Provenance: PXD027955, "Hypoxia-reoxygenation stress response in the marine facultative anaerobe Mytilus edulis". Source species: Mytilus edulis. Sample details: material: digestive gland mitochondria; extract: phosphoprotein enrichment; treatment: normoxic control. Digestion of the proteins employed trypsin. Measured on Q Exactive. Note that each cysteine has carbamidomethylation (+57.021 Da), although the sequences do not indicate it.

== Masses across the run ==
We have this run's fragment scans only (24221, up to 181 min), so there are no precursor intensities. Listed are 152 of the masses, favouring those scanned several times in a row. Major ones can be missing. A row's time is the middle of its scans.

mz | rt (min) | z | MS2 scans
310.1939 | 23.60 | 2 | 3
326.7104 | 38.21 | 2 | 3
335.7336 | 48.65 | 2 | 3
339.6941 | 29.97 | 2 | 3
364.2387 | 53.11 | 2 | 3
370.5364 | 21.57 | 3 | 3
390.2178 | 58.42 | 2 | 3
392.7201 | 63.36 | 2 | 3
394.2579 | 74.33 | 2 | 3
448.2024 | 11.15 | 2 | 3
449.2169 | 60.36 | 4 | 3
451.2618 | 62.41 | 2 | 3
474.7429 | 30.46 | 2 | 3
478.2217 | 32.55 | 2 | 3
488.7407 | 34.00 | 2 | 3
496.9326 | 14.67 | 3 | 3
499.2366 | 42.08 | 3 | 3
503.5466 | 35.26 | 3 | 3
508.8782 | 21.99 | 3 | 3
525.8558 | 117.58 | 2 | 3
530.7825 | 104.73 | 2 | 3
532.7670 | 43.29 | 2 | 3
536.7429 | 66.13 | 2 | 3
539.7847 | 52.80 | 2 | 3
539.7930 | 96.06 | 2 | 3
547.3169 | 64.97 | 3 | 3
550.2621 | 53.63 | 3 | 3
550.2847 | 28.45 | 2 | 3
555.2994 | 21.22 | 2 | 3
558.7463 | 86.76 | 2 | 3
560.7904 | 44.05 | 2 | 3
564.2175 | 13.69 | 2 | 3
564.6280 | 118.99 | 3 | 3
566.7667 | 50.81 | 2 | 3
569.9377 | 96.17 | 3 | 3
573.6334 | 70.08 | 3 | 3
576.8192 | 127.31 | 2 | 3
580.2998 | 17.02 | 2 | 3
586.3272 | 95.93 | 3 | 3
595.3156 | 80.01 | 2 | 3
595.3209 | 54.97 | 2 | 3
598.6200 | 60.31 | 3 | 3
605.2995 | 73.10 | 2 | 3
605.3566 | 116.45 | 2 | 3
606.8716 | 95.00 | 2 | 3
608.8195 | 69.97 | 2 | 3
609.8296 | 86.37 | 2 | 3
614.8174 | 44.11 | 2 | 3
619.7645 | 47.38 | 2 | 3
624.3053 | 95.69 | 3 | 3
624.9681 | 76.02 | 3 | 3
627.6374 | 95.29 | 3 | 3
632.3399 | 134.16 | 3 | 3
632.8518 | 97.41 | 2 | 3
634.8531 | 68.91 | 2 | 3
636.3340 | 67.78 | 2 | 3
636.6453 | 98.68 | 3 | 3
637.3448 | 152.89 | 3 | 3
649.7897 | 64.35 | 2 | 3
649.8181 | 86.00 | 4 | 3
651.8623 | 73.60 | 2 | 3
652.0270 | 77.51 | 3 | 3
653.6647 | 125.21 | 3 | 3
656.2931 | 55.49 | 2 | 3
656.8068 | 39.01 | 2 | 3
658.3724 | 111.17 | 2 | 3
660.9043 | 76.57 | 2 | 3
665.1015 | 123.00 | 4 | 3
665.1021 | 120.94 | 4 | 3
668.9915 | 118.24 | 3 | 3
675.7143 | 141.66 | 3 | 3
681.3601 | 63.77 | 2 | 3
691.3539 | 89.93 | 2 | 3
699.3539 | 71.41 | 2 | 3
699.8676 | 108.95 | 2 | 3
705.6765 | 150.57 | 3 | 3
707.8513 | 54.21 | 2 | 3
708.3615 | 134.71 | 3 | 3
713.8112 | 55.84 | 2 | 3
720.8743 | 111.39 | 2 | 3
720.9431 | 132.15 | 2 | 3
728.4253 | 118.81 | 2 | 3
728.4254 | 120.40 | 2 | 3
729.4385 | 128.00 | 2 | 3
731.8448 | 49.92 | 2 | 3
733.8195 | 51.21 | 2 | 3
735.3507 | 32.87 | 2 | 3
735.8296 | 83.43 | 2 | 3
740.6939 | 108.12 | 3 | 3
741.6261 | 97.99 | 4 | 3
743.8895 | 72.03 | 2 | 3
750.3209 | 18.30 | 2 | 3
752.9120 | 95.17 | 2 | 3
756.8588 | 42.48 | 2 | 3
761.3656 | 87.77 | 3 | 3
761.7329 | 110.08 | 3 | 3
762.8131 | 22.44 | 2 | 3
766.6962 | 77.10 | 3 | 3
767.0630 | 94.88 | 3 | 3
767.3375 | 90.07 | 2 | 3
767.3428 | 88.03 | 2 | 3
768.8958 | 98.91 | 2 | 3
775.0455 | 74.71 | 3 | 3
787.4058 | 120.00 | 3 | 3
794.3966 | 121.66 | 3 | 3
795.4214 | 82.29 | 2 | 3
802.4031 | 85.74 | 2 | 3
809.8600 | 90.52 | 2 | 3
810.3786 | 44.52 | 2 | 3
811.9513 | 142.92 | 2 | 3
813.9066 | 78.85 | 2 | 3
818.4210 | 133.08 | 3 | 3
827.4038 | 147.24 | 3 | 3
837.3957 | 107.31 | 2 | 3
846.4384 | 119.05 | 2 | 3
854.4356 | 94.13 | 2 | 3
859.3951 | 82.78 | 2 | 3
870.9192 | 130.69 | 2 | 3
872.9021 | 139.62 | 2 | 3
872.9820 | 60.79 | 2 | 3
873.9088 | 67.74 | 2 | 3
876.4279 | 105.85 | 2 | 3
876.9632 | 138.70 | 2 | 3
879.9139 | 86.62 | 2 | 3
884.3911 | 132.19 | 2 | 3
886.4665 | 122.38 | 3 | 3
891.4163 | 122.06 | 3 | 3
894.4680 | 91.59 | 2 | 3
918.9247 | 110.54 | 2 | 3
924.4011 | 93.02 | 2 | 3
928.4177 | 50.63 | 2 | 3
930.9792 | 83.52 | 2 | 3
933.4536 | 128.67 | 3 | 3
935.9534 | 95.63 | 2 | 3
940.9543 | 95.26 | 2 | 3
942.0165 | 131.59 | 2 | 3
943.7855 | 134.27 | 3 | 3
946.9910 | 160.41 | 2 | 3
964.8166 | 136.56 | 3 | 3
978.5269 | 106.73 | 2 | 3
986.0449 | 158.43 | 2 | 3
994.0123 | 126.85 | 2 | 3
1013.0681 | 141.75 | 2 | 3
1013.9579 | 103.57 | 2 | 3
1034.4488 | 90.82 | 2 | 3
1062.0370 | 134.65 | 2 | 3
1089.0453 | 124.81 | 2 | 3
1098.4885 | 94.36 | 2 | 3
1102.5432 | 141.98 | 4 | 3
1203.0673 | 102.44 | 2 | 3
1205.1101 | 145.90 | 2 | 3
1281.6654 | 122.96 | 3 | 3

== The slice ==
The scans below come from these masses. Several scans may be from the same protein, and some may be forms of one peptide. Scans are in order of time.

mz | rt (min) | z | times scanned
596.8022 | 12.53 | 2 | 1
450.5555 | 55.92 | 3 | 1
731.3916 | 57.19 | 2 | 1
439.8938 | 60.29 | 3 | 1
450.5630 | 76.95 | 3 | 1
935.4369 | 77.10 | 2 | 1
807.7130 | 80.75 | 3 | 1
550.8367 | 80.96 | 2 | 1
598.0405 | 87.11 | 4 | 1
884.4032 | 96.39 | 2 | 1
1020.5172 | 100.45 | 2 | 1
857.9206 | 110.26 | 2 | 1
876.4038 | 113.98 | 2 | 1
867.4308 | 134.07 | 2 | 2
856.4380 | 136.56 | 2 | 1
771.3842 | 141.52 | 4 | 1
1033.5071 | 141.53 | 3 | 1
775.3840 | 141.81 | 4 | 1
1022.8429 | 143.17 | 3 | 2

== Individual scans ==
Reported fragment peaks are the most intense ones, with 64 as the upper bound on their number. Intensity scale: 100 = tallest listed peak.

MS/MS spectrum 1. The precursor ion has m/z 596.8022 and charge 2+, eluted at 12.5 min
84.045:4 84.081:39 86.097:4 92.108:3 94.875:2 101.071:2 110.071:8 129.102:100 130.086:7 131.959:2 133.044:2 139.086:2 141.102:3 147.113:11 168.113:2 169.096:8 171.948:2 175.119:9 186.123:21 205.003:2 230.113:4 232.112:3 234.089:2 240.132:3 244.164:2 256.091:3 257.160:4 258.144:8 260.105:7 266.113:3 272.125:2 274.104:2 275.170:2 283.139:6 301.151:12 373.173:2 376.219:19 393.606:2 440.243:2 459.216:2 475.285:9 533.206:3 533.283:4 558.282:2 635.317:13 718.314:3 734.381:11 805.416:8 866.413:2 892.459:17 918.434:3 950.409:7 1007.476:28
Peptide matches: {"GKDSAVCVTQK": "very strong, 99%"}
Source protein: Proteasome subunit alpha type (MEDL_52986, A0A8S3UDH9)
Peak labels: 147.113 y1, 275.170 y2, 376.219 y3, 475.285 y4, 635.317 y5, 734.381 y6, 805.416 y7, 892.459 y8, 1007.476 y9, 186.123 b2, 301.151 b3, 459.216 b5, 230.113 b5²⁺, 558.282 b6, 718.314 b7, 918.434 b9, 129.102 y1-H2O, 130.086 y1-NH3, 257.160 y2-H2O, 258.144 y2-NH3, 168.113 b2-H2O, 169.096 b2-NH3, 283.139 b3-H2O, 232.112 int. VC-CO, 256.091 int. DSA-H2O, 260.105 int. VC, 274.104 int. DSA, 373.173 int. DSAV, 84.045 immonium Q-NH3, 84.081 immonium K-NH3, 101.071 immonium Q, 133.044 immonium C(cam)

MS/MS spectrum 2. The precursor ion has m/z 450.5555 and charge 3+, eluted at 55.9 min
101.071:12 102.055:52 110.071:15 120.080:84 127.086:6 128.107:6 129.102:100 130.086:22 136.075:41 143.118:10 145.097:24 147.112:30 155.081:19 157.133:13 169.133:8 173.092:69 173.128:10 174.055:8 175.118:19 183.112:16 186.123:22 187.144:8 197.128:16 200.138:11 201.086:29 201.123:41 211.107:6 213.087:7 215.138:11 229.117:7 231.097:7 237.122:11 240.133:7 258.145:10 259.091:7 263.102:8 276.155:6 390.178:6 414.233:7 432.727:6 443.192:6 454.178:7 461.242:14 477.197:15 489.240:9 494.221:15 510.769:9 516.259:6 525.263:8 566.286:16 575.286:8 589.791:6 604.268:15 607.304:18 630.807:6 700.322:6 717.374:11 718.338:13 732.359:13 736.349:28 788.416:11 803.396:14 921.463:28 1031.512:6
Peptide matches: {"AEEVGKELW[Dioxidation]EK": "strong, 90%"}
Source protein: Calreticulin (MEDL_18512, A0A8S3R7D4)
Peak labels: 147.112 y1, 276.155 y2, 494.221 y3, 607.304 y4, 736.349 y5, 432.727 y6²⁺, 921.463 y7, 461.242 y7²⁺, 510.769 y8²⁺, 575.286 y9²⁺, 201.086 b2, 129.102 y1-H2O, 130.086 y1-NH3, 258.145 y2-H2O, 477.197 y3-NH3, 718.338 y5-H2O, 566.286 y9-H2O²⁺, 630.807 y10-H2O²⁺, 173.092 a2, 414.233 int. EVGK, 102.055 immonium E

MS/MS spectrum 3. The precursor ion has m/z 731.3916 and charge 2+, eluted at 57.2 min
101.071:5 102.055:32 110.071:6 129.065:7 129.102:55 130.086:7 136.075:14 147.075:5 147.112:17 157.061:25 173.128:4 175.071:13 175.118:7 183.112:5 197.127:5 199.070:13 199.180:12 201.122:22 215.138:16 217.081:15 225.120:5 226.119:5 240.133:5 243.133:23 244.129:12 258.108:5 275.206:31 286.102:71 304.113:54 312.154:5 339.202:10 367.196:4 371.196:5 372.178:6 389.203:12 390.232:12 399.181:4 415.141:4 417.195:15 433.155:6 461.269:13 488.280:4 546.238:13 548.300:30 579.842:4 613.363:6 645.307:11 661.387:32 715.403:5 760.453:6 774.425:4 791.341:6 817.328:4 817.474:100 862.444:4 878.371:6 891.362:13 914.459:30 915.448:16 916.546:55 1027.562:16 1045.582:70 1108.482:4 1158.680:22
Peptide matches: {"SSEIEVGVISADKK": "very strong, 99%"}
Source protein: Proteasome subunit alpha type (MEDL_52986, A0A8S3UDH9)
Peak labels: 147.112 y1, 275.206 y2, 390.232 y3, 461.269 y4, 548.300 y5, 661.387 y6, 760.453 y7, 817.474 y8, 916.546 y9, 1045.582 y10, 1158.680 y11, 579.842 y11²⁺, 175.071 b2, 304.113 b3, 417.195 b4, 546.238 b5, 645.307 b6, 129.102 y1-H2O, 130.086 y1-NH3, 1027.562 y10-H2O, 157.061 b2-H2O, 286.102 b3-H2O, 399.181 b4-H2O, 147.075 a2, 389.203 a4, 173.128 int. IS-CO, 183.112 int. IS-H2O, 199.070 int. SE-H2O, 201.122 int. IS, 215.138 int. EI-CO, 217.081 int. SE, 225.120 int. EI-H2O, 243.133 int. EI, 244.129 int. DK, 372.178 int. EIE, 102.055 immonium E

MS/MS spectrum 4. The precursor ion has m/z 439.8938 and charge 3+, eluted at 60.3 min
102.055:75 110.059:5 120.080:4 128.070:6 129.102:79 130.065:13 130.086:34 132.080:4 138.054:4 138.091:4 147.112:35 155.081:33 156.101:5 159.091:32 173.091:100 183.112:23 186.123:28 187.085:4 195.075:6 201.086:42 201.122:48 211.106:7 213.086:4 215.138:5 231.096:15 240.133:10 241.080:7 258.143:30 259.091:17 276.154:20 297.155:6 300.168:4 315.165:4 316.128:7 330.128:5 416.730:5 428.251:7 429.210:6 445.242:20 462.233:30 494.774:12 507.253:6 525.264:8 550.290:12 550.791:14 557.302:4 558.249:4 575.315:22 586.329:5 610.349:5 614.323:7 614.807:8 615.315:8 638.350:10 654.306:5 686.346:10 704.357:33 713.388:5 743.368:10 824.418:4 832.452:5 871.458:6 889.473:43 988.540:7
Compared with scan 2, the neutral mass is about 31.99 Da lighter. The peaks in common include that scan's b2, y1 and y2. Moved by the same mass, divided by the ion's charge: that scan's y3 to 462.233, y4 to 575.315, y5 to 704.357, y6²⁺ to 416.730, y7 to 889.473.
Peptide matches: {"AEEVGKELWEK": "very strong, 99%"}
Source protein: Calreticulin (MEDL_18512, A0A8S3R7D4)
Peak labels: 147.112 y1, 276.154 y2, 462.233 y3, 575.315 y4, 704.357 y5, 832.452 y6, 416.730 y6²⁺, 889.473 y7, 445.242 y7²⁺, 988.540 y8, 494.774 y8²⁺, 201.086 b2, 330.128 b3, 129.102 y1-H2O, 130.086 y1-NH3, 258.143 y2-H2O, 557.302 y4-H2O, 686.346 y5-H2O, 871.458 y7-H2O, 550.290 y9-H2O²⁺, 614.807 y10-H2O²⁺, 173.091 a2, 186.123 int. GK, 231.096 int. EE-CO, 241.080 int. EE-H2O, 259.091 int. EE, 297.155 int. GKE-H2O, 300.168 int. LW, 315.165 int. GKE, 316.128 int. WE, 428.251 int. GKEL, 429.210 int. ELW, 558.249 int. ELWE, 102.055 immonium E, 159.091 immonium W, 550.791 y9-H2O²⁺ 13C, 615.315 y10-H2O²⁺ 13C

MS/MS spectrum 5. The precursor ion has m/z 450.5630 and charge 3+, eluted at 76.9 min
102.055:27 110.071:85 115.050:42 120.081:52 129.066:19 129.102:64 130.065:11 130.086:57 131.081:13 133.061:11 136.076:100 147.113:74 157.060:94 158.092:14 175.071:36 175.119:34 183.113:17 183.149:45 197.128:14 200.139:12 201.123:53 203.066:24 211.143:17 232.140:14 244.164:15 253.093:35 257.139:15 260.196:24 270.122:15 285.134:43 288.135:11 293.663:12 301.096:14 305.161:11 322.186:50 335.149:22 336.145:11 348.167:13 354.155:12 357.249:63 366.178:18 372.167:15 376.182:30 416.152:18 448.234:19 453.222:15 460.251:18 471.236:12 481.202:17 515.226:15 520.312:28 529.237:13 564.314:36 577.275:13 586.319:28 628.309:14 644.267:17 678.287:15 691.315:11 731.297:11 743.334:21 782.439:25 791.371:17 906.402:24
Peptide matches: {"SDIDHYVYPLK": "very strong, 99%"}
Source protein: Large ribosomal subunit protein uL16m (MEDL_21705, A0A8S3RL38)
Peak labels: 147.113 y1, 260.196 y2, 357.249 y3, 520.312 y4, 782.439 y6, 460.251 y7²⁺, 203.066 b2, 731.297 b6, 129.102 y1-H2O, 130.086 y1-NH3, 175.071 a2, 366.178 int. IDH, 481.202 int. DIDH, 515.226 int. DHYV, 529.237 int. IDHY, 110.071 immonium H, 136.076 immonium Y

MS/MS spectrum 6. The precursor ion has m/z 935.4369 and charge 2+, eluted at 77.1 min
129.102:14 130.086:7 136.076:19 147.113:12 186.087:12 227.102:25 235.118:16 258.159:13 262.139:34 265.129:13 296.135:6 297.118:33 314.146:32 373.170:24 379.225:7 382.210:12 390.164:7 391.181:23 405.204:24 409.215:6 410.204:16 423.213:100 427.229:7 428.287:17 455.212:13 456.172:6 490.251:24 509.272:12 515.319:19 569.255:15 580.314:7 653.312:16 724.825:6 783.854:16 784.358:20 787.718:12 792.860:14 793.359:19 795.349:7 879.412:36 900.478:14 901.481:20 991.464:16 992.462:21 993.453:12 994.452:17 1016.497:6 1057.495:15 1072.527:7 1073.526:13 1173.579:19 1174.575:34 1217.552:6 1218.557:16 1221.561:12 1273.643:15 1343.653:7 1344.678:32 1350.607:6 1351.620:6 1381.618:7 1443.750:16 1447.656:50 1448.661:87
Peptide matches: {"WVHPEIDNPEYVEDK": "very strong, 99%"}
Source protein: Calreticulin (MEDL_18512, A0A8S3R7D4)
Peak labels: 147.113 y1, 262.139 y2, 391.181 y3, 490.251 y4, 653.312 y5, 879.412 y7, 993.453 y8, 1221.561 y10, 1350.607 y11, 1447.656 y12, 792.860 y13²⁺, 423.213 b3, 991.464 b8, 1217.552 b10, 129.102 y1-H2O, 130.086 y1-NH3, 373.170 y3-H2O, 783.854 y13-H2O²⁺, 405.204 b3-H2O, 258.159 a2, 227.102 int. PE, 235.118 int. HP, 390.164 int. PEY, 455.212 int. PEID, 456.172 int. DNPE, 569.255 int. PEIDN, 136.076 immonium Y, 784.358 y13-H2O²⁺ 13C, 793.359 y13²⁺ 13C, 1351.620 y11 13C, 1448.661 y12 13C

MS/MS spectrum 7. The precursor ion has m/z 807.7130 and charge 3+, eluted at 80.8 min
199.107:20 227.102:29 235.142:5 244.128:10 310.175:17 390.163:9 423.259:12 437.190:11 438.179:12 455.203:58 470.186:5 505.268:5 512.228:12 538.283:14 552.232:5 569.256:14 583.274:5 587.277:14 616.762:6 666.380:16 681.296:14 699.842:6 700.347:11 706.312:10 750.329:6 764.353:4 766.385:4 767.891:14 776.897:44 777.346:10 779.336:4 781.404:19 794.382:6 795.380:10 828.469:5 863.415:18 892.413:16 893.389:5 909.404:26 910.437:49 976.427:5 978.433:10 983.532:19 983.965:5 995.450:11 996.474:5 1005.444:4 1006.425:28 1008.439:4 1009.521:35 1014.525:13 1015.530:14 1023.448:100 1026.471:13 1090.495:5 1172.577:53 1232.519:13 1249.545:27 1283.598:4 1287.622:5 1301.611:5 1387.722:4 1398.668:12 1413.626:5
Peptide matches: {"W[Dioxidation]VHPEIDNPEYVEDKDLYK": "strong, 85%"}
Source protein: Calreticulin (MEDL_18512, A0A8S3R7D4)
Peak labels: 310.175 y2, 423.259 y3, 538.283 y4, 666.380 y5, 781.404 y6, 910.437 y7, 1009.521 y8, 505.268 y8²⁺, 1172.577 y9, 1301.611 y10, 1398.668 y11, 699.842 y11²⁺, 983.965 y16²⁺, 455.203 b3, 681.296 b5, 794.382 b6, 909.404 b7, 1023.448 b8, 512.228 b8²⁺, 1249.545 b10, 1283.598 y10-H2O, 437.190 b3-H2O, 1005.444 b8-H2O, 1006.425 b8-NH3, 1232.519 b10-NH3, 616.762 b10-NH3²⁺, 766.385 a6, 995.450 a8, 199.107 int. PE-CO, 227.102 int. PE, 244.128 int. DK, 390.163 int. PEY, 569.256 int. PEIDN

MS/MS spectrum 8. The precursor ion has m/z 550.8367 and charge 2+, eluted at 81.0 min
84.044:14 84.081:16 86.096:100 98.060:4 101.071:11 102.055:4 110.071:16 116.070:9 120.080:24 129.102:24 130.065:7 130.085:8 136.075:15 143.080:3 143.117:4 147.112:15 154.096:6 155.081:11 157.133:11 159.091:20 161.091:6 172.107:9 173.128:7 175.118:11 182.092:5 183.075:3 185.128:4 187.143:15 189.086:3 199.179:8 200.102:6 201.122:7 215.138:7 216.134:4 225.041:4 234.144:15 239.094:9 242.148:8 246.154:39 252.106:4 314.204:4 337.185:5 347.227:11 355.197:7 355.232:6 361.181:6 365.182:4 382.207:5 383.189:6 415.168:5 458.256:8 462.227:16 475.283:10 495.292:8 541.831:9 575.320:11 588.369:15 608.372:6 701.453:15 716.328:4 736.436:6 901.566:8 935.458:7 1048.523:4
Peptide matches: unassigned

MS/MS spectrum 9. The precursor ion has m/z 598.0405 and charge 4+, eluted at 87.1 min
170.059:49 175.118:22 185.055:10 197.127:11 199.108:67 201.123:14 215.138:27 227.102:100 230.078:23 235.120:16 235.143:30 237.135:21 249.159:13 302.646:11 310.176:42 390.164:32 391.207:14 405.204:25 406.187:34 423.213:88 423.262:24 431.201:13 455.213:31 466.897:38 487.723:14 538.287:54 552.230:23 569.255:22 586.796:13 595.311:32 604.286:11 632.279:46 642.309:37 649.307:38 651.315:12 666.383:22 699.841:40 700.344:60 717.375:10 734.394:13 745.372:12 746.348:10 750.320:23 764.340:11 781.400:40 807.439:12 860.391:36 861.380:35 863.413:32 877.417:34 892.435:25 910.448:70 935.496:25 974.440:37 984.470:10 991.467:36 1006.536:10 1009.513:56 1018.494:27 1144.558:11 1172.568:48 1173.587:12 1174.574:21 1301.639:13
Relative to scan 7, the neutral mass is about 31.98 Da lighter. Shared peaks include that scan's y4, y5, y6, y7, y8, y9, y10 and y11²⁺. Shifted by that mass: that scan's b3 to 423.213, b5 to 649.307, b7 to 877.417, b8 to 991.467.
Peptide matches: {"WVHPEIDNPEYVEDKDLYK": "very strong, 99%"}
Source protein: Calreticulin (MEDL_18512, A0A8S3R7D4)
Peak labels: 310.176 y2, 423.262 y3, 538.287 y4, 666.383 y5, 781.400 y6, 391.207 y6²⁺, 910.448 y7, 1009.513 y8, 1172.568 y9, 586.796 y9²⁺, 1301.639 y10, 651.315 y10²⁺, 699.841 y11²⁺, 466.897 y11³⁺, 423.213 b3, 649.307 b5, 877.417 b7, 991.467 b8, 892.435 y7-H2O, 642.309 y10-H2O²⁺, 405.204 b3-H2O, 974.440 b8-NH3, 487.723 b8-NH3²⁺, 199.108 int. PE-CO, 227.102 int. PE, 230.078 int. DN, 235.120 int. HP, 237.135 int. VH, 390.164 int. PEY, 455.213 int. PEID, 569.255 int. PEIDN, 700.344 y11²⁺ 13C

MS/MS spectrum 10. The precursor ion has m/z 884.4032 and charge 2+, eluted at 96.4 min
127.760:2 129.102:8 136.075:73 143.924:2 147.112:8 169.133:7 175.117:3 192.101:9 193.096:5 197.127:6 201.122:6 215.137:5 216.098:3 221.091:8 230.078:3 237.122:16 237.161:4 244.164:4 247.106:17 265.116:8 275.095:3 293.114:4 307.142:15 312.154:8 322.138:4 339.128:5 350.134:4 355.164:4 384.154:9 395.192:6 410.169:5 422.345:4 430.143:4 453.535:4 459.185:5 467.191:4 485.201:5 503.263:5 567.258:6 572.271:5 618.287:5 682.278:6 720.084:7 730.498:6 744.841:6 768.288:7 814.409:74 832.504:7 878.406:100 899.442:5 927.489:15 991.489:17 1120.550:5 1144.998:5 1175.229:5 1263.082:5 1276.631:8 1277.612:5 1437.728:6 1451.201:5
Peptide matches: {"YTYGYEIPVDM[Oxidation]LCK": "very strong, 99%"}
Source protein: Proteasome subunit alpha type (MEDL_52986, A0A8S3UDH9)
Peak labels: 147.112 y1, 307.142 y2, 567.258 y4, 878.406 y7, 991.489 y8, 265.116 b2, 485.201 b4, 129.102 y1-H2O, 503.263 y4-CH4SO, 618.287 y5-CH4SO, 814.409 y7-CH4SO, 927.489 y8-CH4SO, 247.106 b2-H2O, 410.169 b3-H2O, 467.191 b4-H2O, 237.122 a2, 169.133 int. PV-CO, 193.096 int. YG-CO, 197.127 int. PV, 221.091 int. YG, 312.154 int. PVD, 322.138 int. TYG, 350.134 int. GYE, 384.154 int. YGY, 459.185 int. PVDM[Oxidation], 572.271 int. PVDM[Oxidation]L, 136.075 immonium Y

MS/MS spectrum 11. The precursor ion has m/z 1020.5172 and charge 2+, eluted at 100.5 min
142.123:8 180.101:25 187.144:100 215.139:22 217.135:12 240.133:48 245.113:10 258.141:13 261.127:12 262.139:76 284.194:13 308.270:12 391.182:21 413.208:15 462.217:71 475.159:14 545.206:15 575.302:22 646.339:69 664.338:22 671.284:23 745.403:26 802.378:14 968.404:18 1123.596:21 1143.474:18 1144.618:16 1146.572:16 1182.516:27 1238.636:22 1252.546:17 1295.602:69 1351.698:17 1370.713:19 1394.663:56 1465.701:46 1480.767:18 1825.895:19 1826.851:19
Peptide matches: {"TLSEEEIDQHLVAIAEKD": "strong, 90%"}
Source protein: Proteasome subunit alpha type (MEDL_52986, A0A8S3UDH9)
Peak labels: 262.139 y2, 391.182 y3, 462.217 y4, 575.302 y5, 646.339 y6, 745.403 y7, 1123.596 y10, 1238.636 y11, 1351.698 y12, 1480.767 y13, 1825.895 y16, 215.139 b2, 802.378 b7, 1182.516 b10, 1295.602 b11, 1394.663 b12, 1465.701 b13, 245.113 y2-NH3, 413.208 b4-H2O, 671.284 b6-H2O, 187.144 a2, 240.133 int. EK-H2O, 258.141 int. EK, 284.194 int. LVA

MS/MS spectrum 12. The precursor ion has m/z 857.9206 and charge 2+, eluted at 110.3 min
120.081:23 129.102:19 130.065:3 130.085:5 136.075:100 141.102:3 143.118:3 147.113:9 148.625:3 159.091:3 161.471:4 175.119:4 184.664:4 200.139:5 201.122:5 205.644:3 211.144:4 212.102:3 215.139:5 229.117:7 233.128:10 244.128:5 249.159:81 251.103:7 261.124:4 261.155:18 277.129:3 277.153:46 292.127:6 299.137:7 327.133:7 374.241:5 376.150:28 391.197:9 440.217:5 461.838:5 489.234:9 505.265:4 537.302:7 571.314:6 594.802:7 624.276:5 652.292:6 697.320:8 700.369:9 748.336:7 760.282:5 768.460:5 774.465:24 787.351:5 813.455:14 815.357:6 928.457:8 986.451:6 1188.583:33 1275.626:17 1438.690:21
Peptide matches: {"IYYSPYDLYYLNK": "very strong, 99%"}
Source protein: Large ribosomal subunit protein uL16m (MEDL_21705, A0A8S3RL38)
Peak labels: 147.113 y1, 261.155 y2, 374.241 y3, 537.302 y4, 700.369 y5, 813.455 y6, 1188.583 y9, 594.802 y9²⁺, 1275.626 y10, 1438.690 y11, 277.153 b2, 440.217 b3, 787.351 b6, 129.102 y1-H2O, 130.085 y1-NH3, 244.128 y2-NH3, 249.159 a2, 201.122 int. DL-CO, 229.117 int. DL, 233.128 int. PY-CO, 251.103 int. YS, 261.124 int. PY, 299.137 int. YY-CO, 327.133 int. YY, 376.150 int. PYD, 391.197 int. YLN, 489.234 int. PYDL, 815.357 int. PYDLYY, 136.075 immonium Y

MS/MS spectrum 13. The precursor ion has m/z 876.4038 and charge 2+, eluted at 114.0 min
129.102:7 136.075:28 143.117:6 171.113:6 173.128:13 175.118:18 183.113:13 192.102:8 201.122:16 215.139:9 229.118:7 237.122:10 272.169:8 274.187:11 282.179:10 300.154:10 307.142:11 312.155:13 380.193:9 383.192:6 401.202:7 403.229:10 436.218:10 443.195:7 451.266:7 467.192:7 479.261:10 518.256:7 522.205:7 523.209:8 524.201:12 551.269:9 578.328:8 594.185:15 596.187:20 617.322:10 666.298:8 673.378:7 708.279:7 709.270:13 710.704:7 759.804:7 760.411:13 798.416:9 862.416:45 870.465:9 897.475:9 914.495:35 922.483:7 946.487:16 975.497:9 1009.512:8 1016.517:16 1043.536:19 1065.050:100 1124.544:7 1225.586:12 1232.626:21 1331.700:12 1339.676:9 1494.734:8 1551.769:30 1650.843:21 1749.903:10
Relative to scan 10, the neutral mass is about 16.00 Da lighter. Recurring here: that scan's y2. Shifted by that mass: scan 10's y4 to 551.269, y7 to 862.416, y8 to 975.497.
Peptide matches: {"YTYGYEIPVDMLCK": "strong, 90%"}
Source protein: Proteasome subunit alpha type (MEDL_52986, A0A8S3UDH9)
Peak labels: 307.142 y2, 551.269 y4, 666.298 y5, 862.416 y7, 975.497 y8, 129.102 y1-H2O, 467.192 b4-H2O, 237.122 a2, 136.075 immonium Y
Probable co-eluting peptide: IGIEITDSPYVVASMR, charge 2, m/z 875.96; its peaks: 171.113 b2, 175.118 y1, 922.483 y8, 1009.512 y9, 1124.544 y10, 1225.586 y11

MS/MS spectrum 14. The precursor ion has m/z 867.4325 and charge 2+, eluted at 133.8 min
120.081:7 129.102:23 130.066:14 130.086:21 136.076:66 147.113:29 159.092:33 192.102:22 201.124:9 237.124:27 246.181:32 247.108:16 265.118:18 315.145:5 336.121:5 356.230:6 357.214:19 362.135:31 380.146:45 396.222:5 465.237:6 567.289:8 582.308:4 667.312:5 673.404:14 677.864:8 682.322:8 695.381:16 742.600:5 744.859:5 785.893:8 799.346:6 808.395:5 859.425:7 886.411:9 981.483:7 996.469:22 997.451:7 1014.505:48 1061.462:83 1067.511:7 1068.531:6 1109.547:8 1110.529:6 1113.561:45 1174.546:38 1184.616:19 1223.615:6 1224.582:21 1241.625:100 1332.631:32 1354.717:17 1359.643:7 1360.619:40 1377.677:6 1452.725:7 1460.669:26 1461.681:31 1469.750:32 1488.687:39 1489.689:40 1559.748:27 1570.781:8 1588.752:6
Peptide matches: {"YTDIGAVGFDLWQVK, carrying a sodium ion in place of a proton (+21.982 Da) at an undetermined site": "strong, 90%"}
Source protein: Calreticulin (MEDL_18512, A0A8S3R7D4)
Peak labels: 147.113 y1, 246.181 y2, 673.404 y5, 1014.505 y8, 1113.561 y9, 1184.616 y10, 1241.625 y11, 1354.717 y12, 677.864 y12²⁺, 1469.750 y13, 1570.781 y14, 785.893 y14²⁺, 265.118 b2, 380.146 b3, 1061.462 b10, 1174.546 b11, 1360.619 b12, 1488.687 b13, 129.102 y1-H2O, 130.086 y1-NH3, 356.230 y3-H2O, 357.214 y3-NH3, 1223.615 y11-H2O, 1224.582 y11-NH3, 1452.725 y13-NH3, 247.108 b2-H2O, 362.135 b3-H2O, 237.124 a2, 1332.631 a12, 315.145 int. WQ, 120.081 immonium F, 136.076 immonium Y, 159.092 immonium W, 1489.689 b13 13C

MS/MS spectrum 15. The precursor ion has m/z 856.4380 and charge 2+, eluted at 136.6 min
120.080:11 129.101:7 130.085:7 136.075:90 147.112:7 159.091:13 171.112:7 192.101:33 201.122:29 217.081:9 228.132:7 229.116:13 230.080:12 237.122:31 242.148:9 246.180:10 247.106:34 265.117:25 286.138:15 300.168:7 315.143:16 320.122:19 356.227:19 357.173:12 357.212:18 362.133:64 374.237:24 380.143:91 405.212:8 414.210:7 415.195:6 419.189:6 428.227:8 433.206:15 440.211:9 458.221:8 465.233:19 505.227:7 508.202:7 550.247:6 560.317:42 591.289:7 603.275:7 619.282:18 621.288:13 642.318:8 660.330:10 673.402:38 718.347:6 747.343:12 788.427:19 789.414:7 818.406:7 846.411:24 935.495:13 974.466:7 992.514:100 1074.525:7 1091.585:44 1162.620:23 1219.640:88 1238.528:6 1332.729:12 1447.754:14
Compared with scan 14, this peptide measures about 21.99 Da lighter. Recurring here: scan 14's b2, b3, y1, y2 and y5. Shifted by that mass: that scan's y8 to 992.514, y9 to 1091.585, y10 to 1162.620, y11 to 1219.640, y12 to 1332.729.
Peptide matches: {"YTDIGAVGFDLWQVK": "very strong, 99%"}
Source protein: Calreticulin (MEDL_18512, A0A8S3R7D4)
Peak labels: 147.112 y1, 246.180 y2, 374.237 y3, 560.317 y4, 673.402 y5, 788.427 y6, 935.495 y7, 992.514 y8, 1091.585 y9, 1162.620 y10, 1219.640 y11, 1332.729 y12, 1447.754 y13, 265.117 b2, 380.143 b3, 550.247 b5, 621.288 b6, 129.101 y1-H2O, 130.085 y1-NH3, 356.227 y3-H2O, 357.212 y3-NH3, 247.106 b2-H2O, 362.133 b3-H2O, 603.275 b6-H2O, 237.122 a2, 171.112 int. IG, 201.122 int. DI-CO, 217.081 int. TD, 228.132 int. QV, 229.116 int. DI, 242.148 int. IGA, 286.138 int. DIG, 300.168 int. LW, 315.143 int. WQ, 320.122 int. GFD, 357.173 int. DIGA, 414.210 int. WQV, 415.195 int. DLW, 419.189 int. VGFD, 428.227 int. LWQ, 433.206 int. GFDL, 120.080 immonium F, 136.075 immonium Y, 159.091 immonium W

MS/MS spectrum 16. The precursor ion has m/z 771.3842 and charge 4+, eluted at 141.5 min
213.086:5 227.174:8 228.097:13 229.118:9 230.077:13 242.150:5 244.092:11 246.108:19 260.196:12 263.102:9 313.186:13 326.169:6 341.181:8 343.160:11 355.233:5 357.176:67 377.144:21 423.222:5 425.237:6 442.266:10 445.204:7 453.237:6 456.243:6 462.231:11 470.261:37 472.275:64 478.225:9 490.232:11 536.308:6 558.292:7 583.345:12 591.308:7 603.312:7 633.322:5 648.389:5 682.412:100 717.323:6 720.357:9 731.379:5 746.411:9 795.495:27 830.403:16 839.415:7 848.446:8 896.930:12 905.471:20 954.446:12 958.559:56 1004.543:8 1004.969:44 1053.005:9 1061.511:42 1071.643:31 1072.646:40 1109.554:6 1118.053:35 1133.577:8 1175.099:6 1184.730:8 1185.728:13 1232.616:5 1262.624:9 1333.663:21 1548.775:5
Peptide matches: {"SGTIFDNILITDDESKAEEVGKELW[Oxidation]EK": "moderate, 65%"}
Source protein: Calreticulin (MEDL_18512, A0A8S3R7D4), if the peptide is right
Peak labels: 478.225 y3, 591.308 y4, 720.357 y5, 848.446 y6, 905.471 y7, 453.237 y7²⁺, 1004.543 y8, 1133.577 y9, 1262.624 y10, 1333.663 y11, 731.379 y12²⁺, 1548.775 y13, 839.415 y14²⁺, 896.930 y15²⁺, 954.446 y16²⁺, 1004.969 y17²⁺, 1061.511 y18²⁺, 246.108 b3, 558.292 y9-H2O²⁺, 1053.005 y18-NH3²⁺, 1109.554 y19-NH3²⁺, 228.097 b3-H2O, 341.181 b4-H2O, 717.323 b7-H2O, 830.403 b8-H2O, 343.160 int. DNI, 377.144 int. FDN, 445.204 int. ELW[Oxidation], 456.243 int. DNIL

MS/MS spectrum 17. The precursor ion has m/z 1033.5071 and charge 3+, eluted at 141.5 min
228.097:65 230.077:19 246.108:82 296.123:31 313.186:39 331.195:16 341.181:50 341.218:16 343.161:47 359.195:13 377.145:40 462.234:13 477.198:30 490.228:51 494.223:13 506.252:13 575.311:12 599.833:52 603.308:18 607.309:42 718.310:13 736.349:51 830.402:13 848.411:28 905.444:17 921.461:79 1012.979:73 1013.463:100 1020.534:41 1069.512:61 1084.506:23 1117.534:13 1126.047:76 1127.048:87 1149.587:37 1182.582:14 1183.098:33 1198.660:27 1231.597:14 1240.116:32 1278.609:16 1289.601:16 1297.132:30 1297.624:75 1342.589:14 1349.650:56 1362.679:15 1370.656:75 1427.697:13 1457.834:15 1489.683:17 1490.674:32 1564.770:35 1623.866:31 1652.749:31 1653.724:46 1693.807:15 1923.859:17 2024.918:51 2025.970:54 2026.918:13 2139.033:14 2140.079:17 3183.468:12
Relative to scan 2, the neutral mass is about 1748.85 Da heavier. Recurring here: scan 2's y3, y4, y5 and y7.
Peptide matches: {"SGTIFDNILITDDESKAEEVGKELW[Dioxidation]EK": "strong, 85%"}
Source protein: Calreticulin (MEDL_18512, A0A8S3R7D4)
Peak labels: 494.223 y3, 607.309 y4, 736.349 y5, 921.461 y7, 1020.534 y8, 1149.587 y9, 1278.609 y10, 1349.650 y11, 1564.770 y13, 1693.807 y14, 1923.859 y16, 2024.918 y17, 1012.979 y17²⁺, 1069.512 y18²⁺, 1126.047 y19²⁺, 1182.582 y20²⁺, 1297.132 y22²⁺, 1370.656 y23²⁺, 246.108 b3, 359.195 b4, 506.252 b5, 848.411 b8, 477.198 y3-NH3, 1117.534 y19-NH3²⁺, 228.097 b3-H2O, 341.181 b4-H2O, 718.310 b7-NH3, 830.402 b8-H2O, 331.195 a4, 230.077 int. DN, 341.218 int. NIL, 343.161 int. DNI, 377.145 int. FDN, 490.228 int. IFDN, 1297.624 y22²⁺ 13C

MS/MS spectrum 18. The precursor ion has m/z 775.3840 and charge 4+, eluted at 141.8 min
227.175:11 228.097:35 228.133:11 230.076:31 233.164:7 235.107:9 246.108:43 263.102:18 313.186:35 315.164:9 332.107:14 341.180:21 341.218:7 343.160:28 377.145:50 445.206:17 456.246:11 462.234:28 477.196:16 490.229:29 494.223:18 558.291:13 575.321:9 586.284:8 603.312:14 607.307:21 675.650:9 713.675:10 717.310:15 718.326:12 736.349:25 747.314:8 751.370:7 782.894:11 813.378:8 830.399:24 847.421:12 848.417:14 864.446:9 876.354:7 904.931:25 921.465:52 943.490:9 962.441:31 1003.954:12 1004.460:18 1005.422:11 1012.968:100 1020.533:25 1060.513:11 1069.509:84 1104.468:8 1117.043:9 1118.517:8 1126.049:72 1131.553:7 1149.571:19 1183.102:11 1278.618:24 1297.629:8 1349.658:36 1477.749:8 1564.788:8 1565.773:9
Same neutral mass as scan 17, at another charge and at about the same time. The peaks in common include scan 17's y8, y9, y10, y11, y13, y17²⁺, y18²⁺ and y19²⁺.
Peptide matches: {"SGTIFDNILITDDESKAEEVGKELW[Dioxidation]EK": "strong, 85%"}
Source protein: Calreticulin (MEDL_18512, A0A8S3R7D4)
Peak labels: 494.223 y3, 607.307 y4, 736.349 y5, 864.446 y6, 921.465 y7, 1020.533 y8, 1149.571 y9, 1278.618 y10, 1349.658 y11, 1477.749 y12, 1564.788 y13, 782.894 y13²⁺, 847.421 y14²⁺, 904.931 y15²⁺, 962.441 y16²⁺, 1012.968 y17²⁺, 675.650 y17³⁺, 1069.509 y18²⁺, 1126.049 y19²⁺, 246.108 b3, 848.417 b8, 477.196 y3-NH3, 1003.954 y17-H2O²⁺, 1004.460 y17-NH3²⁺, 1060.513 y18-H2O²⁺, 1117.043 y19-H2O²⁺, 228.097 b3-H2O, 341.180 b4-H2O, 830.399 b8-H2O, 943.490 b9-H2O, 227.175 int. IL, 228.133 int. NI, 230.076 int. DN, 235.107 int. FD-CO, 263.102 int. FD, 315.164 int. GKE, 332.107 int. TDD, 341.218 int. NIL, 343.160 int. DNI, 377.145 int. FDN, 456.246 int. DNIL, 490.229 int. IFDN

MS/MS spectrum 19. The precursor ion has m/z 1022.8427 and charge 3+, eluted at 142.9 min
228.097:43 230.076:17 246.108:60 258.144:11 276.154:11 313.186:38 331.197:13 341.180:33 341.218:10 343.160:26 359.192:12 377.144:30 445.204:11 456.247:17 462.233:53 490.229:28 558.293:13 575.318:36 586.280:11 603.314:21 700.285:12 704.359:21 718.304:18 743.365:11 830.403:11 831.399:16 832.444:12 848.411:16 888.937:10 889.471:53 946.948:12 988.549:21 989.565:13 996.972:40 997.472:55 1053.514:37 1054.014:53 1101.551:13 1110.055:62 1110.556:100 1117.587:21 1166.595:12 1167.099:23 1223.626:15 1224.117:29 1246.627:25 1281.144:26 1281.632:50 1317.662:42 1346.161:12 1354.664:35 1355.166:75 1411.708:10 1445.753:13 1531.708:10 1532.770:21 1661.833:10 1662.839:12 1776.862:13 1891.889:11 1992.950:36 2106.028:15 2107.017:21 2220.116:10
Compared with scan 17, the neutral mass is about 31.99 Da lighter. The peaks in common include scan 17's b3, b4 and b8. Shifted by that mass: scan 17's y3 to 462.233, y4 to 575.318, y5 to 704.359, y7 to 889.471, y8 to 988.549.
Peptide matches: {"SGTIFDNILITDDESKAEEVGKELWEK": "very strong, 99%"}
Source protein: Calreticulin (MEDL_18512, A0A8S3R7D4)
Peak labels: 276.154 y2, 462.233 y3, 575.318 y4, 704.359 y5, 889.471 y7, 988.549 y8, 1117.587 y9, 1246.627 y10, 1317.662 y11, 1445.753 y12, 1661.833 y14, 1776.862 y15, 888.937 y15²⁺, 1891.889 y16, 1992.950 y17, 996.972 y17²⁺, 2106.028 y18, 1053.514 y18²⁺, 1110.055 y19²⁺, 1166.595 y20²⁺, 1223.626 y21²⁺, 1354.664 y23²⁺, 246.108 b3, 359.192 b4, 848.411 b8, 258.144 y2-H2O, 445.204 y3-NH3, 558.293 y4-NH3, 1101.551 y19-NH3²⁺, 1346.161 y23-NH3²⁺, 228.097 b3-H2O, 341.180 b4-H2O, 718.304 b7-NH3, 830.403 b8-H2O, 331.197 a4, 230.076 int. DN, 341.218 int. NIL, 343.160 int. DNI, 377.144 int. FDN, 456.247 int. DNIL, 490.229 int. IFDN, 997.472 y17²⁺ 13C, 1054.014 y18²⁺ 13C, 1110.556 y19²⁺ 13C, 1167.099 y20²⁺ 13C, 1224.117 y21²⁺ 13C, 1355.166 y23²⁺ 13C, 1662.839 y14 13C, 2107.017 y18 13C

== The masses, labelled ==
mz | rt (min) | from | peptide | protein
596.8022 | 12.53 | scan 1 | GKDSAVCVTQK | Proteasome subunit alpha type (A0A8S3UDH9)
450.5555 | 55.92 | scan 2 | AEEVGKELW[Dioxidation]EK | Calreticulin (A0A8S3R7D4)
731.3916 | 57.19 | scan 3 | SSEIEVGVISADKK | Proteasome subunit alpha type (A0A8S3UDH9)
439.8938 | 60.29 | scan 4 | AEEVGKELWEK | Calreticulin (A0A8S3R7D4)
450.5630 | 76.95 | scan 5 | SDIDHYVYPLK | Large ribosomal subunit protein uL16m (A0A8S3RL38)
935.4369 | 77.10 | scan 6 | WVHPEIDNPEYVEDK | Calreticulin (A0A8S3R7D4)
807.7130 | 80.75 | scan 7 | W[Dioxidation]VHPEIDNPEYVEDKDLYK | Calreticulin (A0A8S3R7D4)
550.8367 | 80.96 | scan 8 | no label | -
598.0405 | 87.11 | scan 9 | WVHPEIDNPEYVEDKDLYK | Calreticulin (A0A8S3R7D4)
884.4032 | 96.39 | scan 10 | YTYGYEIPVDM[Oxidation]LCK | Proteasome subunit alpha type (A0A8S3UDH9)
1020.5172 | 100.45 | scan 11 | TLSEEEIDQHLVAIAEKD | Proteasome subunit alpha type (A0A8S3UDH9)
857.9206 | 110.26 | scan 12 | IYYSPYDLYYLNK | Large ribosomal subunit protein uL16m (A0A8S3RL38)
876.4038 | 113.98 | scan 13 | YTYGYEIPVDMLCK | Proteasome subunit alpha type (A0A8S3UDH9)
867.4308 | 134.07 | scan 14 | YTDIGAVGFDLWQVK with a sodium ion in place of a proton (+21.982 Da) (unlocalised) | Calreticulin (A0A8S3R7D4)
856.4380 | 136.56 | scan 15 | YTDIGAVGFDLWQVK | Calreticulin (A0A8S3R7D4)
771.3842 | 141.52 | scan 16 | SGTIFDNILITDDESKAEEVGKELW[Oxidation]EK (uncertain) | Calreticulin (A0A8S3R7D4), if the peptide is right
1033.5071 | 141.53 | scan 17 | SGTIFDNILITDDESKAEEVGKELW[Dioxidation]EK | Calreticulin (A0A8S3R7D4)
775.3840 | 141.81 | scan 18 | SGTIFDNILITDDESKAEEVGKELW[Dioxidation]EK | Calreticulin (A0A8S3R7D4)
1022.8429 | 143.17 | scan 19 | SGTIFDNILITDDESKAEEVGKELWEK | Calreticulin (A0A8S3R7D4)

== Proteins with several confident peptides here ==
- Scans 1, 3, 10, 11 and 13: 4 peptides of Proteasome subunit alpha type (MEDL_52986, A0A8S3UDH9). These scans cover residues 44-54, 103-116, 212-225 and 229-246 of its 246 residues.
- Scans 2, 4, 6, 7, 9, 14, 15, 17, 18 and 19: 5 peptides of Calreticulin (MEDL_18512, A0A8S3R7D4). These scans cover residues 289-349 of its 412 residues. Scan 16 may belong here too.
- Scans 5 and 12: 2 peptides of Large ribosomal subunit protein uL16m (MEDL_21705, A0A8S3RL38). These scans cover residues 187-197 and 270-282 of its 284 residues.